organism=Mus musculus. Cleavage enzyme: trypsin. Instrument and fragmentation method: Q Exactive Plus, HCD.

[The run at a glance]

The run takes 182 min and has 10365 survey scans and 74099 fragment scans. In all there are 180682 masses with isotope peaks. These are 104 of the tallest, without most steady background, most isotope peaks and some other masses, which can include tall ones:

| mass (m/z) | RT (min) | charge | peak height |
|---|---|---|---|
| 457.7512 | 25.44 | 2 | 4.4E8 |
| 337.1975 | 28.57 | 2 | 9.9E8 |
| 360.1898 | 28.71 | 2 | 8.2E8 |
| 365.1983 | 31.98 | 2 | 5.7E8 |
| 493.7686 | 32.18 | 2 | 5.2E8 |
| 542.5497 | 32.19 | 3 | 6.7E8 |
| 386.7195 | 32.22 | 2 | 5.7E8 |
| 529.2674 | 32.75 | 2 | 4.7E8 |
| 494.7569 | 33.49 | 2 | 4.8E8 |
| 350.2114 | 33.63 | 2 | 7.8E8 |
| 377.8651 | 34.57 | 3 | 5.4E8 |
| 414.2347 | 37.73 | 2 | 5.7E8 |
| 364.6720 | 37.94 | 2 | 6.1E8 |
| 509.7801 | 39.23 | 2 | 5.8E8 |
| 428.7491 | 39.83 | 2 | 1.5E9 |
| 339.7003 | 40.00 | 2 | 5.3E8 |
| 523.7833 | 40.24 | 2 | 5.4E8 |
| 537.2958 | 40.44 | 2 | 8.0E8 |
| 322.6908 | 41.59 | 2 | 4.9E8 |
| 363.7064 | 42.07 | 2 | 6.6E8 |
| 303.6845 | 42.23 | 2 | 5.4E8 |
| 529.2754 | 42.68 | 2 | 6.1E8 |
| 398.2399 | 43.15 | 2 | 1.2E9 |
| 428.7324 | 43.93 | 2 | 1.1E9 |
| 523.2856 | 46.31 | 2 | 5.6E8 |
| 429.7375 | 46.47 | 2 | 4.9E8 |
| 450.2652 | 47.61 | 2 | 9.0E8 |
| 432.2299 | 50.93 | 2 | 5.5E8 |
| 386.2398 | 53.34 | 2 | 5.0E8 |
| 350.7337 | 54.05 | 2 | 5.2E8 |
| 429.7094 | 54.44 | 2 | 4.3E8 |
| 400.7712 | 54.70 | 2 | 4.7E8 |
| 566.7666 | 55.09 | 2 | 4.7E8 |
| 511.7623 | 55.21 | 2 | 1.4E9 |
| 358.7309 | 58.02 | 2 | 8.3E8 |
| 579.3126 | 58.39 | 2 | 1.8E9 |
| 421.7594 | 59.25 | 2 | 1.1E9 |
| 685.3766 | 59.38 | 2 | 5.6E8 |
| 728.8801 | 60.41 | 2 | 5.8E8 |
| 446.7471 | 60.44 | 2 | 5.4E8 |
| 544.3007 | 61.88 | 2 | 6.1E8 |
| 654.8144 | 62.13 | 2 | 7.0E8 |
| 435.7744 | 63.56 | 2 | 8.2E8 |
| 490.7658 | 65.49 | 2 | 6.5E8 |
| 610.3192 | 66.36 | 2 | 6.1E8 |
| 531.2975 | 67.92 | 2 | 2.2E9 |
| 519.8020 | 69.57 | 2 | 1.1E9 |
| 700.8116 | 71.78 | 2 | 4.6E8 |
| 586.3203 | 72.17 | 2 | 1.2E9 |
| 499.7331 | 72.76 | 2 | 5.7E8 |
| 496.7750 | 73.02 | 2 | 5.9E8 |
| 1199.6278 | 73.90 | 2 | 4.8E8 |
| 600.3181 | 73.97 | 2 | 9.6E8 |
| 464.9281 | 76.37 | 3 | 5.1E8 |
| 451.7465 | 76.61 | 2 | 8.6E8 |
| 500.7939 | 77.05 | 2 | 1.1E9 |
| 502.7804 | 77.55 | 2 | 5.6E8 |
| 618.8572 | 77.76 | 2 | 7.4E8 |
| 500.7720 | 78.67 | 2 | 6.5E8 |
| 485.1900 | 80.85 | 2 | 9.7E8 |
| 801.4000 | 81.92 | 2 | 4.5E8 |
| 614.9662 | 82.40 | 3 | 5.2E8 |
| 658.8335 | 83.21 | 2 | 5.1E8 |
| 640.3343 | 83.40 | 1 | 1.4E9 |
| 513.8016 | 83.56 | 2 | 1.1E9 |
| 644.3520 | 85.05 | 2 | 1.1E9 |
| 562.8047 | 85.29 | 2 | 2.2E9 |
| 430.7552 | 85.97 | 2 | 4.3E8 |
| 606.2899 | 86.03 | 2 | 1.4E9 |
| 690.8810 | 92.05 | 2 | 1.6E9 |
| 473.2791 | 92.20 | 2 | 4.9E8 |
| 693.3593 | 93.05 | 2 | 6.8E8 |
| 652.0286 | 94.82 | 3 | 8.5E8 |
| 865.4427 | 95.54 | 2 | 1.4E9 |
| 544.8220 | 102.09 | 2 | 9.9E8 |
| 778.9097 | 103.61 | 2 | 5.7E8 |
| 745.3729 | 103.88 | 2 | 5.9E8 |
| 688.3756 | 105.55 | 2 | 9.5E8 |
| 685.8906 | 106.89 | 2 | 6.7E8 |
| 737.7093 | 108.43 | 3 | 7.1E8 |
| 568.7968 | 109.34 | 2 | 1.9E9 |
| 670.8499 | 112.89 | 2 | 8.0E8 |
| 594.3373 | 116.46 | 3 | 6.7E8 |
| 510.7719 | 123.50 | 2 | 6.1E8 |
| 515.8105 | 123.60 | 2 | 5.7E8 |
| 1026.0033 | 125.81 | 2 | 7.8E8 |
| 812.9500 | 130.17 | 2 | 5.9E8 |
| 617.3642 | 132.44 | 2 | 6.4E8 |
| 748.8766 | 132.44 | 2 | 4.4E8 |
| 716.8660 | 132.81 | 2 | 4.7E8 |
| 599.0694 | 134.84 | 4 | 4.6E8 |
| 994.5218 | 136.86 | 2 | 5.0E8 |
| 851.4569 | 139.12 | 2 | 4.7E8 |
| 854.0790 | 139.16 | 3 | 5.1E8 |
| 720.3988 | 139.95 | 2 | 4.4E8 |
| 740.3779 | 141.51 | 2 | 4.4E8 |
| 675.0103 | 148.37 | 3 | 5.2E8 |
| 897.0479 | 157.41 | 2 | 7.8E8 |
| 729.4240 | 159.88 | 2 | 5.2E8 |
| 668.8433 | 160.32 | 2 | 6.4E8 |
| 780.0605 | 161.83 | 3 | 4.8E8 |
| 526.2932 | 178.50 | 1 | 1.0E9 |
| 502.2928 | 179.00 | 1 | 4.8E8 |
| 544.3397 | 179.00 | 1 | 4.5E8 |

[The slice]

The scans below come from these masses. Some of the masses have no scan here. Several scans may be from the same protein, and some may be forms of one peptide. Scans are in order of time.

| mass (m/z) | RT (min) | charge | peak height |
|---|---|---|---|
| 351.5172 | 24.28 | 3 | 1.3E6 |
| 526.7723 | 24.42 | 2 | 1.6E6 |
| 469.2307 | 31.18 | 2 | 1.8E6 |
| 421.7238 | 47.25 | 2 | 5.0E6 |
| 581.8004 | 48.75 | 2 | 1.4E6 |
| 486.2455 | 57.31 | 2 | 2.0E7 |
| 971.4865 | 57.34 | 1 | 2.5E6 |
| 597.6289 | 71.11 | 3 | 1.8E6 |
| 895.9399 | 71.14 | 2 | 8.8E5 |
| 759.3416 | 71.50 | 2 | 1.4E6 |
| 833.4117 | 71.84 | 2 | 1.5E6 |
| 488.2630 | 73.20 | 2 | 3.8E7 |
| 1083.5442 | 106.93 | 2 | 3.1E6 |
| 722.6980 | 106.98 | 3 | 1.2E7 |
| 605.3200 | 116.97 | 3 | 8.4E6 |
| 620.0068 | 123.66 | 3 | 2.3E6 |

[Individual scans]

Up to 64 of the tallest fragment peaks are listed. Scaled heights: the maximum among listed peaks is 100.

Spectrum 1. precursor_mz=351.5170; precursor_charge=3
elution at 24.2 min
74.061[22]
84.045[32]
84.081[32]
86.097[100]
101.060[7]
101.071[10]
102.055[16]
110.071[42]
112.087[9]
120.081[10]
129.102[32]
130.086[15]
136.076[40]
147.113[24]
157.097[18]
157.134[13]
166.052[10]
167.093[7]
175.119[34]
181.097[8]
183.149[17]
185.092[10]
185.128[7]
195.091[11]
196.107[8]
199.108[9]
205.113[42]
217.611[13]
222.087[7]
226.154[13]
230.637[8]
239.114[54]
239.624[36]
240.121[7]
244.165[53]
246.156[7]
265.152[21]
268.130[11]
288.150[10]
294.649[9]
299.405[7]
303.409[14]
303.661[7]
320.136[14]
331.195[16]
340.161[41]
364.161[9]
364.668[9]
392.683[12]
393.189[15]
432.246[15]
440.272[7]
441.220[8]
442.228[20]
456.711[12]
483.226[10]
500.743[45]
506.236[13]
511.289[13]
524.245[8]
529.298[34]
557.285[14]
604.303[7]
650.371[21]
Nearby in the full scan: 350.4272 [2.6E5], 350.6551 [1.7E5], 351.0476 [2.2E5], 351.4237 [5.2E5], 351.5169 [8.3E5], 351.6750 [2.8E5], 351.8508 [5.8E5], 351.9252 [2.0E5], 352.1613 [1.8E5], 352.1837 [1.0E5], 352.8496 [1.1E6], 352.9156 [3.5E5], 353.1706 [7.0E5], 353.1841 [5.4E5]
Rank 1: THTPSPTSPK
Estimated probability: 99%
Alternative assignments: -
From: Adenylyl cyclase-associated protein 2 (Cap2, Q9CYT6)
Ions assigned: {"74.061": "y1++", "84.081": "immonium K-NH3", "110.071": "immonium H", "129.102": "y1-H2O", "130.086": "y1-NH3", "147.113": "y1", "157.097": "y3-H2O++", "226.154": "y2-H2O", "239.114": "b2", "244.165": "y2", "265.152": "y5++", "331.195": "y3", "340.161": "b3", "432.246": "y4", "506.236": "b5-H2O", "511.289": "y5-H2O", "524.245": "b5", "529.298": "y5"}

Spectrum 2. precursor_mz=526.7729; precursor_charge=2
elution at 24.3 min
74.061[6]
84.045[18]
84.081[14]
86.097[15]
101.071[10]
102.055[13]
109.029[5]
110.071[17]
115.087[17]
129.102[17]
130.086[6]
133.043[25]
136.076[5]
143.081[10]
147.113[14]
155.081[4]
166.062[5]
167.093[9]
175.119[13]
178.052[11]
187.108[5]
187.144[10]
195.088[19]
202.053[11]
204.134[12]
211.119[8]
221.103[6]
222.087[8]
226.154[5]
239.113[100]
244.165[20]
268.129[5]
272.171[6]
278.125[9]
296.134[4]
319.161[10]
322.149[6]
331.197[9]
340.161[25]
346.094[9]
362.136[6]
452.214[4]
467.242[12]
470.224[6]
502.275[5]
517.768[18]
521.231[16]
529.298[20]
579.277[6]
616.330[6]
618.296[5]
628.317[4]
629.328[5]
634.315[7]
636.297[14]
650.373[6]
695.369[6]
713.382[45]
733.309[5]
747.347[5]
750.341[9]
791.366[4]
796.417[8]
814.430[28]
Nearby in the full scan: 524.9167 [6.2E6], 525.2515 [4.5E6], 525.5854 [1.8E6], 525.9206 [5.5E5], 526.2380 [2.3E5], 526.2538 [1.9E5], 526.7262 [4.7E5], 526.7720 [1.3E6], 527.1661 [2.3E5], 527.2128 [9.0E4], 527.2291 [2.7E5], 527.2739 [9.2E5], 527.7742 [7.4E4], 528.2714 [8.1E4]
The same neutral mass as scan 1, in a different charge state and at about the same time. Recurring here: scan 1's b2, b3, y1, y2, y3 and y5.
Rank 1: THTPSPTSPK
Estimated probability: 99%
Alternative assignments: -
From: Adenylyl cyclase-associated protein 2 (Cap2, Q9CYT6)
Ions assigned: {"74.061": "a1", "84.081": "immonium K-NH3", "110.071": "immonium H", "129.102": "y1-H2O", "130.086": "y1-NH3", "147.113": "y1", "211.119": "a2", "221.103": "b2-H2O", "226.154": "y2-H2O", "239.113": "b2", "244.165": "y2", "322.149": "b3-H2O", "331.197": "y3", "340.161": "b3", "467.242": "y9-H2O++", "470.224": "internal PSPTS", "517.768": "precursor-H2O++", "529.298": "y5", "616.330": "y6", "695.369": "y7-H2O", "713.382": "y7", "791.366": "b8-H2O", "796.417": "y8-H2O", "814.430": "y8"}

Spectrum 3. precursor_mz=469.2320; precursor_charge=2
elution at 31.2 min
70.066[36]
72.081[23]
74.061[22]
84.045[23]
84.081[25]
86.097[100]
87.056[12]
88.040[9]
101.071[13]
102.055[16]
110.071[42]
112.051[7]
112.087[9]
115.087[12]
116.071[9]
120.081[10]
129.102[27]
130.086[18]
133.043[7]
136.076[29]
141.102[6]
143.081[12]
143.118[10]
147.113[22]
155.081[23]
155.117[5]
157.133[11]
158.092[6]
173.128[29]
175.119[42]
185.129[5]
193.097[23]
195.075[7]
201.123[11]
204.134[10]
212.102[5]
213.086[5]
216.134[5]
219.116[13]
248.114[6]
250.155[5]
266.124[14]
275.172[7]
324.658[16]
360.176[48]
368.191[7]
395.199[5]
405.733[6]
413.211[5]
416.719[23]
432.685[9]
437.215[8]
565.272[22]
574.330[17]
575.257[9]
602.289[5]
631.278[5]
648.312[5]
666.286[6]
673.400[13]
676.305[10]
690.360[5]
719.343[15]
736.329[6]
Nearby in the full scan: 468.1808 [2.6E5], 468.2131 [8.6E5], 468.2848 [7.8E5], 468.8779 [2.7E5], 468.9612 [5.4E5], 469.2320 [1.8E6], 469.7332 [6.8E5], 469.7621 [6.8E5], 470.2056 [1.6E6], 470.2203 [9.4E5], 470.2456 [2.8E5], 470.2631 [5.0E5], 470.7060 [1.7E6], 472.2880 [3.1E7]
Rank 1: FAAC[+57.0215]VVDR
Estimated probability: 95%
Alternative assignments: -
From: Neuronal acetylcholine receptor subunit alpha-7 (Chrna7, P49582)
Ions assigned: {"72.081": "immonium V", "88.040": "immonium D", "112.087": "immonium R-NH3", "120.081": "immonium F", "133.043": "immonium C(cam)", "158.092": "y1-NH3", "175.119": "y1", "324.658": "y5++", "360.176": "y6++", "631.278": "y5-NH3", "648.312": "b6", "719.343": "y6"}

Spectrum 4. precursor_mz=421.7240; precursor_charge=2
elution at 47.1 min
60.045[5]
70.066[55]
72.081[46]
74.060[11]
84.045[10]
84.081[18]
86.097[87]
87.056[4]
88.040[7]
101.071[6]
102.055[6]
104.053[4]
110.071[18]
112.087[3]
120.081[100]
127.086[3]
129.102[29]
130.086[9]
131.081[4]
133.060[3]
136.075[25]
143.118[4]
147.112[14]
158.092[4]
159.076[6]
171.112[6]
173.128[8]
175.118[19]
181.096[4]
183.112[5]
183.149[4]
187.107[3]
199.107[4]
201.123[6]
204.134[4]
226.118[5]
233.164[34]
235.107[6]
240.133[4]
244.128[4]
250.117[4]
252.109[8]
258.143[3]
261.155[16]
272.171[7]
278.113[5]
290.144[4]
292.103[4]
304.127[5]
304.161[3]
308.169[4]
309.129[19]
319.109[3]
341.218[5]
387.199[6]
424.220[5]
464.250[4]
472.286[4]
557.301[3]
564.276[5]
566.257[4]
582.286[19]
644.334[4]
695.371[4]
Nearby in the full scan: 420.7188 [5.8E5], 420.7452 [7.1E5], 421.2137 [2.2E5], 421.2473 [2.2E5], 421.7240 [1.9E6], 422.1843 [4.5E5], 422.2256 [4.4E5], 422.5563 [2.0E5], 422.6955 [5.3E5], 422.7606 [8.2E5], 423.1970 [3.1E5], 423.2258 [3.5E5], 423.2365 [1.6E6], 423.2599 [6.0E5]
Rank 1: FLGTYNK
Estimated probability: 65%
Alternative assignments: -
From: Mitochondrial import inner membrane translocase subunit Tim9 (Timm9, Q9WV98), if the peptide is right
Ions assigned: {"74.060": "immonium T", "84.081": "immonium K-NH3", "86.097": "immonium L/I", "87.056": "immonium N", "120.081": "immonium F", "129.102": "y1-H2O", "130.086": "y1-NH3", "131.081": "internal GT-CO", "136.075": "immonium Y", "143.118": "internal LG-CO", "147.112": "y1", "159.076": "internal GT", "171.112": "internal LG", "233.164": "a2", "244.128": "y2-NH3", "250.117": "internal YN-CO", "261.155": "b2", "278.113": "internal YN", "424.220": "y3", "564.276": "b5-H2O", "582.286": "b5", "695.371": "y6"}

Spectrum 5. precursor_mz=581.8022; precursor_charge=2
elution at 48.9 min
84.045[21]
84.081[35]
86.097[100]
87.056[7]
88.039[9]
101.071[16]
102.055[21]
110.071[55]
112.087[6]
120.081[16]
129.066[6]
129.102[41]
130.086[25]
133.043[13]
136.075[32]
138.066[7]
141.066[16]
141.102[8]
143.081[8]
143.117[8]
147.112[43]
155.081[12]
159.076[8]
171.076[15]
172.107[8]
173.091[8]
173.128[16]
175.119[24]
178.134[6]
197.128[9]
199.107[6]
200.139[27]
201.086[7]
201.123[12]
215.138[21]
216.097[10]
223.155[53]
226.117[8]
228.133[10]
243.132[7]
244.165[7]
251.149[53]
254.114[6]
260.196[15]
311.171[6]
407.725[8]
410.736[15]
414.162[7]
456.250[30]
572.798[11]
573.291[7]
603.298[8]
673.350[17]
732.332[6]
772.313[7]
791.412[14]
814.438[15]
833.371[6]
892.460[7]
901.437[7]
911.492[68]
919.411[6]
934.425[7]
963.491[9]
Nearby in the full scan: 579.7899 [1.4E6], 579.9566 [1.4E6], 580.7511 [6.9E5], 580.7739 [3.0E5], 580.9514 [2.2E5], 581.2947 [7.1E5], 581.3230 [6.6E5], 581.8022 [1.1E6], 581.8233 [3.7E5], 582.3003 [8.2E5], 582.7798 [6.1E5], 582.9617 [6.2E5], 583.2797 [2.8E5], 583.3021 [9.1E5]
Rank 1: QAATSDSELLK
Estimated probability: 90%
Alternative assignments: -
From: Talin-2 (Tln2, Q71LX4)
Ions assigned: {"84.045": "immonium E-H2O", "84.081": "immonium K-NH3", "86.097": "immonium L/I", "88.039": "immonium D", "101.071": "a1", "102.055": "immonium E", "129.102": "y1-H2O", "130.086": "y1-NH3", "147.112": "y1", "172.107": "a2", "254.114": "b3-NH3", "260.196": "y2", "572.798": "precursor-H2O++", "573.291": "precursor-NH3++", "772.313": "b8-H2O", "791.412": "y7", "892.460": "y8", "963.491": "y9"}

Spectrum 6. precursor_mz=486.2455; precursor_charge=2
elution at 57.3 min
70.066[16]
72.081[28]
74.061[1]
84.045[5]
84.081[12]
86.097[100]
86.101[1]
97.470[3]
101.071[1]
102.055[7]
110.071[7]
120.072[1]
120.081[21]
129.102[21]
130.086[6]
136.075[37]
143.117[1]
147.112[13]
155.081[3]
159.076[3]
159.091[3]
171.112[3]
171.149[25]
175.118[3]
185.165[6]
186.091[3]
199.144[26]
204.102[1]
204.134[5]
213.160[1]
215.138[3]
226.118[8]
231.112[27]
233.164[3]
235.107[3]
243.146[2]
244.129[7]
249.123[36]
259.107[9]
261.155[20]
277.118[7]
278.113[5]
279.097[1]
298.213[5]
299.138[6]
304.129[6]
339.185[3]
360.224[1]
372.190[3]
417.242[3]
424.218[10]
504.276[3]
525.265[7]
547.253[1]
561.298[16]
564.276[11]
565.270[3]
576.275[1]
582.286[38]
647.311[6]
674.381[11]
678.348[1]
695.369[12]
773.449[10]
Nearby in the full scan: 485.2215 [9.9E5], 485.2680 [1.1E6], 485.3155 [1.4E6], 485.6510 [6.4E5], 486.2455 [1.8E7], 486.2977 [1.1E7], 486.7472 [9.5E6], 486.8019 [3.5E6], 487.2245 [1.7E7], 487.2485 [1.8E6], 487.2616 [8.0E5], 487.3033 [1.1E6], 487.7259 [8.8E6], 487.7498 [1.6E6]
Rank 1: EFLGTYNK
Estimated probability: 99%
Alternative assignments: -
From: Mitochondrial import inner membrane translocase subunit Tim9 (Timm9, Q9WV98)
Ions assigned: {"74.061": "immonium T", "84.045": "immonium E-H2O", "84.081": "immonium K-NH3", "86.097": "immonium L/I", "102.055": "a1", "120.081": "immonium F", "129.102": "y1-H2O", "130.086": "y1-NH3", "136.075": "immonium Y", "143.117": "internal LG-CO", "147.112": "y1", "159.076": "internal GT", "171.112": "internal LG", "243.146": "y2-H2O", "244.129": "y2-NH3", "249.123": "a2", "259.107": "b2-H2O", "261.155": "y2", "277.118": "b2", "278.113": "internal YN", "339.185": "y6-H2O++", "372.190": "b3-H2O", "424.218": "y3", "525.265": "y4", "564.276": "y5-H2O", "582.286": "y5", "678.348": "y6-NH3", "695.369": "y6"}
Probable second peptide in the scan: VVVLGSGGVGK, 2+, precursor 486.30. Ions: b2 199.144, y2 204.134, b3 298.213, y4 360.224, y5 417.242, y6 504.276, y7 561.298, y8 674.381, y9 773.449

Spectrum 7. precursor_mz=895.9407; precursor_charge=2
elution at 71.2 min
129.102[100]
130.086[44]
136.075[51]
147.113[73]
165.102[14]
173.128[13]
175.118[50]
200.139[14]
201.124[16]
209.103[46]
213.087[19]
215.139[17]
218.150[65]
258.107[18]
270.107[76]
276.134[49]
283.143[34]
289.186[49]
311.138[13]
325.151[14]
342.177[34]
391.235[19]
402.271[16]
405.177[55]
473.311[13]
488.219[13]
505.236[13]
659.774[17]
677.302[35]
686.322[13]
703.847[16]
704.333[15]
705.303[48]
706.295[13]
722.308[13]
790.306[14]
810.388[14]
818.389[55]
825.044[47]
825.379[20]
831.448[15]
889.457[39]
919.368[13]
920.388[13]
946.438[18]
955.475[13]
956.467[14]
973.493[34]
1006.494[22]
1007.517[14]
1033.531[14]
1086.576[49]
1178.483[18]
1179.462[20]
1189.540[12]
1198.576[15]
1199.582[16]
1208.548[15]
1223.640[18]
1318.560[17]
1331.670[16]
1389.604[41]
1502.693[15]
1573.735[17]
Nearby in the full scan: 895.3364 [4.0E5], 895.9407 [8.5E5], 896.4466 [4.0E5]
Rank 1: FQEYHIQQN[+0.9840]EALAAK
Estimated probability: 85%
Alternative assignments: FQEYHIQQ[+0.9840]NEALAAK (15%)
Same sequence; the site is what is uncertain.
From: Mitochondrial import inner membrane translocase subunit Tim9 (Timm9, Q9WV98)
Ions assigned (top candidate): {"129.102": "y1-H2O", "130.086": "y1-NH3", "136.075": "immonium Y", "147.113": "y1", "200.139": "y2-H2O", "201.124": "y2-NH3", "218.150": "y2", "258.107": "internal QE", "276.134": "b2", "289.186": "y3", "402.271": "y4", "405.177": "b3", "473.311": "y5", "677.302": "a5", "705.303": "b5", "818.389": "b6", "946.438": "b7", "955.475": "y9-H2O", "956.467": "y9-NH3", "973.493": "y9", "1086.576": "y10", "1189.540": "b9", "1223.640": "y11", "1318.560": "b10", "1389.604": "b11", "1502.693": "b12", "1573.735": "b13"}

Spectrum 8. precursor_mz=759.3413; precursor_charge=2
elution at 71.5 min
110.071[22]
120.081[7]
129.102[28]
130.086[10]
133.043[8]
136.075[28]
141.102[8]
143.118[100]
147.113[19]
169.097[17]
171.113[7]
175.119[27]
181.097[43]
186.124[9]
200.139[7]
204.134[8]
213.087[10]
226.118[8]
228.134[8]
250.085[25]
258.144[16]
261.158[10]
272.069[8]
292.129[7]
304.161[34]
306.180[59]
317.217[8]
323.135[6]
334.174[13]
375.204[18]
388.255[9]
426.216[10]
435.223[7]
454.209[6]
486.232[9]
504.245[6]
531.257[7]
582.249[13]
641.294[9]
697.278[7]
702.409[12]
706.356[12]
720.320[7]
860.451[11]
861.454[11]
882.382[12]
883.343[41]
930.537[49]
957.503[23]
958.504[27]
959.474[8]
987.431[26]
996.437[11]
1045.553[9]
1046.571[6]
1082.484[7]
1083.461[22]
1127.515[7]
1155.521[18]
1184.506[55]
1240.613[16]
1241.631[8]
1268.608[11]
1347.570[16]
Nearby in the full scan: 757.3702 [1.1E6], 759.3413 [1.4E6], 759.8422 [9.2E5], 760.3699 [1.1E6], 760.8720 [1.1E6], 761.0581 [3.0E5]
Rank 1: [+57.0215]-IYTSIGEDYDER
Estimated probability: 85%
Alternative assignments: -
From: Prohibitin 1 (Phb1, P67778)
Ions assigned: {"136.075": "immonium Y", "143.118": "a1", "171.113": "b1", "175.119": "y1", "258.144": "internal SIG", "304.161": "y2", "306.180": "a2", "334.174": "b2", "435.223": "b3", "504.245": "b4-H2O", "582.249": "y4", "697.278": "y5", "883.343": "y7", "1083.461": "y9", "1184.506": "y10", "1347.570": "y11"}

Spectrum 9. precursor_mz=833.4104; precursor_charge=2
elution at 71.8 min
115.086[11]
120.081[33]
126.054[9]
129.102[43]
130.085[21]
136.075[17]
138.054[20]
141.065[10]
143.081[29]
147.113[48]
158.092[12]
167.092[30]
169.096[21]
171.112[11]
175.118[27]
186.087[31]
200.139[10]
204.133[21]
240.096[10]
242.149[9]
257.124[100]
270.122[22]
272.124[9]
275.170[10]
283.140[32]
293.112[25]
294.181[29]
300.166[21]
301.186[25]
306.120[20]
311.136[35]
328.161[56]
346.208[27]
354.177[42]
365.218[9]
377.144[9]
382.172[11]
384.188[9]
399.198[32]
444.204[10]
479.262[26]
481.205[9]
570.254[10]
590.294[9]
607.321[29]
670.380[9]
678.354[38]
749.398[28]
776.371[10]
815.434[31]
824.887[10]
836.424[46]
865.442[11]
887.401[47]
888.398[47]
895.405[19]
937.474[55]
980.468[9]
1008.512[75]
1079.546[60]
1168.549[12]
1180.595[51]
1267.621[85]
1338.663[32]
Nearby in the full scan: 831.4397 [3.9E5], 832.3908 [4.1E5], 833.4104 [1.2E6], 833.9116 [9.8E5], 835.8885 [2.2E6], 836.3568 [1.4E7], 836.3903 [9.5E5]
Rank 1: AANAASTAATSAAQNAFK
Estimated probability: 99%
Alternative assignments: -
From: Secretory carrier-associated membrane protein 1 (Scamp1, Q8K021)
Ions assigned: {"115.086": "a2", "120.081": "immonium F", "129.102": "y1-H2O", "130.085": "y1-NH3", "143.081": "b2", "147.113": "y1", "158.092": "internal AN-CO", "186.087": "internal AN", "240.096": "b3-NH3", "257.124": "b3", "294.181": "y2", "300.166": "a4", "311.136": "b4-NH3", "328.161": "b4", "365.218": "y3", "382.172": "b5-NH3", "399.198": "b5", "479.262": "y4", "570.254": "b7-NH3", "590.294": "y5-NH3", "607.321": "y5", "678.354": "y6", "749.398": "y7", "836.424": "y8", "937.474": "y9", "1008.512": "y10", "1079.546": "y11", "1180.595": "y12", "1267.621": "y13", "1338.663": "y14"}

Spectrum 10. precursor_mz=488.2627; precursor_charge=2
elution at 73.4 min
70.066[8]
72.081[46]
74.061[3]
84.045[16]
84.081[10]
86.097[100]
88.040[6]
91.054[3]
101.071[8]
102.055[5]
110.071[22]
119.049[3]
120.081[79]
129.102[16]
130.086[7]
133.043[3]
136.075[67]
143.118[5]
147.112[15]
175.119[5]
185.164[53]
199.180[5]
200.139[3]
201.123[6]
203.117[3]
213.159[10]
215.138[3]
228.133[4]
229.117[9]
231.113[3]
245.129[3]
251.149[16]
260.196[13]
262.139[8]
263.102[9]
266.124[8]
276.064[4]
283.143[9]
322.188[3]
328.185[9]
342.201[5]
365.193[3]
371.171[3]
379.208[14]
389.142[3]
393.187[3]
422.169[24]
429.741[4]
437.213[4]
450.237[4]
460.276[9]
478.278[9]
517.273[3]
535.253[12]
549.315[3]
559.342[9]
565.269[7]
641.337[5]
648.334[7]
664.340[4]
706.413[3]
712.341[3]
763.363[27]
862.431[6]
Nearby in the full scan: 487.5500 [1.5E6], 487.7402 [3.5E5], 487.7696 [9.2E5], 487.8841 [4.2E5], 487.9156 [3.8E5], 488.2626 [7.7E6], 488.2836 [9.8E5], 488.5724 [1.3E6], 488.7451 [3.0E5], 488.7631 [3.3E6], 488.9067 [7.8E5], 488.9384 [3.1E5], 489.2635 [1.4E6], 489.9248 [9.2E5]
Rank 1: LVDIIC[+57.0215]DK
Estimated probability: 99%
Alternative assignments: -
From: Ras-related protein Rab-3C (Rab3c, P62823) (or a close relative)
Ions assigned: {"72.081": "immonium V", "84.081": "immonium K-NH3", "86.097": "immonium L/I", "88.040": "immonium D", "129.102": "y1-H2O", "130.086": "y1-NH3", "133.043": "immonium C(cam)", "147.112": "y1", "185.164": "a2", "201.123": "internal DI-CO", "213.159": "b2", "229.117": "internal DI", "262.139": "y2", "276.064": "internal C[+57.0215]D", "328.185": "b3", "342.201": "internal DII", "422.169": "y3", "535.253": "y4", "648.334": "y5", "763.363": "y6", "862.431": "y7"}

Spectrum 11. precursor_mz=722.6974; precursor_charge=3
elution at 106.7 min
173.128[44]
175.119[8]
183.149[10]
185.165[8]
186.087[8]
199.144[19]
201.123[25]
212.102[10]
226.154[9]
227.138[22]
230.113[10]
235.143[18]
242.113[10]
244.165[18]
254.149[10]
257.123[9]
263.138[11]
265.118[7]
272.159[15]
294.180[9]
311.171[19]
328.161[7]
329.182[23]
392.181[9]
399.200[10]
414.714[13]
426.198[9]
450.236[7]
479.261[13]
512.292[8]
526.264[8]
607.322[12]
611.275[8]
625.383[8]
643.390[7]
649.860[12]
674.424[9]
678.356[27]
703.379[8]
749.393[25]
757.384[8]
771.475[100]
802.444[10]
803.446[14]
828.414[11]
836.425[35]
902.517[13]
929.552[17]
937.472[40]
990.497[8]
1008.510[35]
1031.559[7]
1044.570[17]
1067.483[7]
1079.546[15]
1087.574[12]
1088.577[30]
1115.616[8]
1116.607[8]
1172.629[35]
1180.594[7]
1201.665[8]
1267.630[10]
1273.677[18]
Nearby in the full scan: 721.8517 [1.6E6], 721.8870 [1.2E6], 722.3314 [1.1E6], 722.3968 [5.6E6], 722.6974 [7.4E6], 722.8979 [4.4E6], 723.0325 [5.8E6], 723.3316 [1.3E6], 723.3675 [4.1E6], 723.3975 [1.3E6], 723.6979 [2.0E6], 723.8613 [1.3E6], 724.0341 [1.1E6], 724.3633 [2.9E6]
Relative to scan 9, this peptide measures about 500.26 Da heavier. Shared peaks include that scan's y6, y7, y8, y9, y10, y11, y12 and y13. Shifted by that mass: scan 9's b3 to 757.384 (b8 here), b4 to 828.414 (b9 here).
Rank 1: TVQTAAANAASTAATSAAQNAFK
Estimated probability: 99%
Alternative assignments: -
From: Secretory carrier-associated membrane protein 1 (Scamp1, Q8K021)
Ions assigned: {"173.128": "a2", "201.123": "b2", "212.102": "internal AAS-H2O", "230.113": "internal AAS", "257.123": "internal AAN", "294.180": "y2", "311.171": "b3-H2O", "328.161": "internal AAAN", "329.182": "b3", "479.261": "y4", "607.322": "y5", "678.356": "y6", "749.393": "y7", "757.384": "b8", "828.414": "b9", "836.425": "y8", "937.472": "y9", "990.497": "y10-H2O", "1008.510": "y10", "1079.546": "y11", "1180.594": "y12", "1267.630": "y13"}

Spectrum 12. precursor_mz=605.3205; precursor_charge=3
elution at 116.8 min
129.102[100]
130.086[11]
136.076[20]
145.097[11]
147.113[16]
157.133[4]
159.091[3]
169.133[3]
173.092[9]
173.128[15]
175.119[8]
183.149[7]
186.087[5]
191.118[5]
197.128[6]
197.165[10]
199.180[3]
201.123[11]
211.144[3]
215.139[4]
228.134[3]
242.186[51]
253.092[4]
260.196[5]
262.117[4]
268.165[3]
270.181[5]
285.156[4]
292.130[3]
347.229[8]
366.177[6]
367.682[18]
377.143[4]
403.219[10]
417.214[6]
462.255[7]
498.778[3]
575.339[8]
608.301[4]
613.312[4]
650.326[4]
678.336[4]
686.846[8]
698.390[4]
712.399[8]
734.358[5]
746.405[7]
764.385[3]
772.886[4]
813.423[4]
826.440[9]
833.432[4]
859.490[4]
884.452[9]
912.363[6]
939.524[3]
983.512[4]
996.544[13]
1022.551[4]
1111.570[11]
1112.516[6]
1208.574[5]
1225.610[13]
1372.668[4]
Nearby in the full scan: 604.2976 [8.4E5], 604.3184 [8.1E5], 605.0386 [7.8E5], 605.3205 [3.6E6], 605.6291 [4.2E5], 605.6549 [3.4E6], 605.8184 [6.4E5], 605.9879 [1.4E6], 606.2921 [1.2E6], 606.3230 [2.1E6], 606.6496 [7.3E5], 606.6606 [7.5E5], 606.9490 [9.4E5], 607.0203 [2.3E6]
Rank 1: [+57.0215]-VITAFNDGLNHLDSLK
Estimated probability: 70%
Alternative assignments: -
From: Beta-globin (Hbb-bs, A8DUK4), if the peptide is right
Ions assigned: {"129.102": "a1", "130.086": "y1-NH3", "145.097": "internal TA-CO", "147.113": "y1", "173.092": "internal TA", "173.128": "internal SL-CO", "197.128": "internal IT-H2O", "201.123": "internal SL", "215.139": "internal IT", "228.134": "internal LN", "242.186": "a2", "260.196": "y2", "262.117": "internal FN", "270.181": "b2", "285.156": "internal GLN", "347.229": "y3", "366.177": "internal HLD", "377.143": "internal FND", "462.255": "y4", "498.778": "y9++", "575.339": "y5", "613.312": "y11++", "678.336": "y12-NH3++", "686.846": "y12++", "712.399": "y6", "734.358": "b13++", "772.886": "y14++", "826.440": "y7", "939.524": "y8", "996.544": "y9", "1111.570": "y10", "1225.610": "y11"}

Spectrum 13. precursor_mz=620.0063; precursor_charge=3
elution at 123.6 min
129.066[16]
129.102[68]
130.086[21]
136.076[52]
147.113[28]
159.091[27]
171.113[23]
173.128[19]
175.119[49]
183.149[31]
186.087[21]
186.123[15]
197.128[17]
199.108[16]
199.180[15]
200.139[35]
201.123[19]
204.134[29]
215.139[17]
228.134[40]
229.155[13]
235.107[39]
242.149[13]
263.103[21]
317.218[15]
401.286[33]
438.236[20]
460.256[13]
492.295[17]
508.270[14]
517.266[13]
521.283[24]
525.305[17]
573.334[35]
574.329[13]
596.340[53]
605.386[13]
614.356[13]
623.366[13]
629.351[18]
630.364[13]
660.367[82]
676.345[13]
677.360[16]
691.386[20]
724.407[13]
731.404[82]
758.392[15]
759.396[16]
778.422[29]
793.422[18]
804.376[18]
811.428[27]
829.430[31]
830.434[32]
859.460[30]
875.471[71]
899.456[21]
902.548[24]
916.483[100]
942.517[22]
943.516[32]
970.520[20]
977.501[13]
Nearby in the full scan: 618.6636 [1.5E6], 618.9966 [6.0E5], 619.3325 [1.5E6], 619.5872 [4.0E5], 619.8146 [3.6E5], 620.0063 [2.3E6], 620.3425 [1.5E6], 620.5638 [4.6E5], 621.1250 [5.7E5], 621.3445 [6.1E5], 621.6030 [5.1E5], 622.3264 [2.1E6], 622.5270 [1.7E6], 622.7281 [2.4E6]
Rank 1: QTVLTAAGSIGQASGDLLR
Estimated probability: 99%
Alternative assignments: -
From: Talin-2 (Tln2, Q71LX4)
Ions assigned: {"175.119": "y1", "401.286": "y3", "525.305": "b5-H2O", "573.334": "y5", "596.340": "b6-H2O", "614.356": "b6", "660.367": "y6", "731.404": "y7", "811.428": "b9-H2O", "859.460": "y8", "899.456": "y9-NH3", "916.483": "y9", "942.517": "b10"}

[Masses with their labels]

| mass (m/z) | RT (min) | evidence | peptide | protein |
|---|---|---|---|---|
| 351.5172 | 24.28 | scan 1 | THTPSPTSPK | Cap2 |
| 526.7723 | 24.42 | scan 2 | THTPSPTSPK | Cap2 |
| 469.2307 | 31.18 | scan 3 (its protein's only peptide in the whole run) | FAAC[+57.0215]VVDR | Chrna7 (rests on one peptide) |
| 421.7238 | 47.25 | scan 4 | FLGTYNK (uncertain) | Timm9, if the peptide is right |
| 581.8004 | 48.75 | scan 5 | QAATSDSELLK | Tln2 |
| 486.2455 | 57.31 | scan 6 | EFLGTYNK | Timm9 |
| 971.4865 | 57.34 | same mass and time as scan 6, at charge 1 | EFLGTYNK | Timm9 |
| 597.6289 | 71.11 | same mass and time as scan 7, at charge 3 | FQEYHIQQN[+0.9840]EALAAK (site uncertain) | Timm9 |
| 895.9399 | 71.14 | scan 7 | FQEYHIQQN[+0.9840]EALAAK (site uncertain) | Timm9 |
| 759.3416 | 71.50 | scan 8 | [+57.0215]-IYTSIGEDYDER | Phb1 |
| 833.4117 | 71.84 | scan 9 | AANAASTAATSAAQNAFK | Scamp1 |
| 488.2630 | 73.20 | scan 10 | LVDIIC[+57.0215]DK | Rab3c (or a close relative) |
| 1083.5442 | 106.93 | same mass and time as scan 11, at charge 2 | TVQTAAANAASTAATSAAQNAFK | Scamp1 |
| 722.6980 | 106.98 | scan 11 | TVQTAAANAASTAATSAAQNAFK | Scamp1 |
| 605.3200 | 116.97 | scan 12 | [+57.0215]-VITAFNDGLNHLDSLK (uncertain) | Hbb-bs, if the peptide is right |
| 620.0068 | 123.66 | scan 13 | QTVLTAAGSIGQASGDLLR | Tln2 |

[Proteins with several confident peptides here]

- Scans 5 and 13: 2 peptides of Talin-2 (Tln2, Q71LX4). These scans cover residues 639-657 and 759-769 of its 2375 residues.
- Scans 6 and 7: 2 peptides of Mitochondrial import inner membrane translocase subunit Tim9 (Timm9, Q9WV98). These scans cover residues 16-23 and 67-81 of its 89 residues. Scan 4 may belong here too.
- Scans 9 and 11: 2 peptides of Secretory carrier-associated membrane protein 1 (Scamp1, Q8K021). These scans cover residues 312-334 of its 338 residues.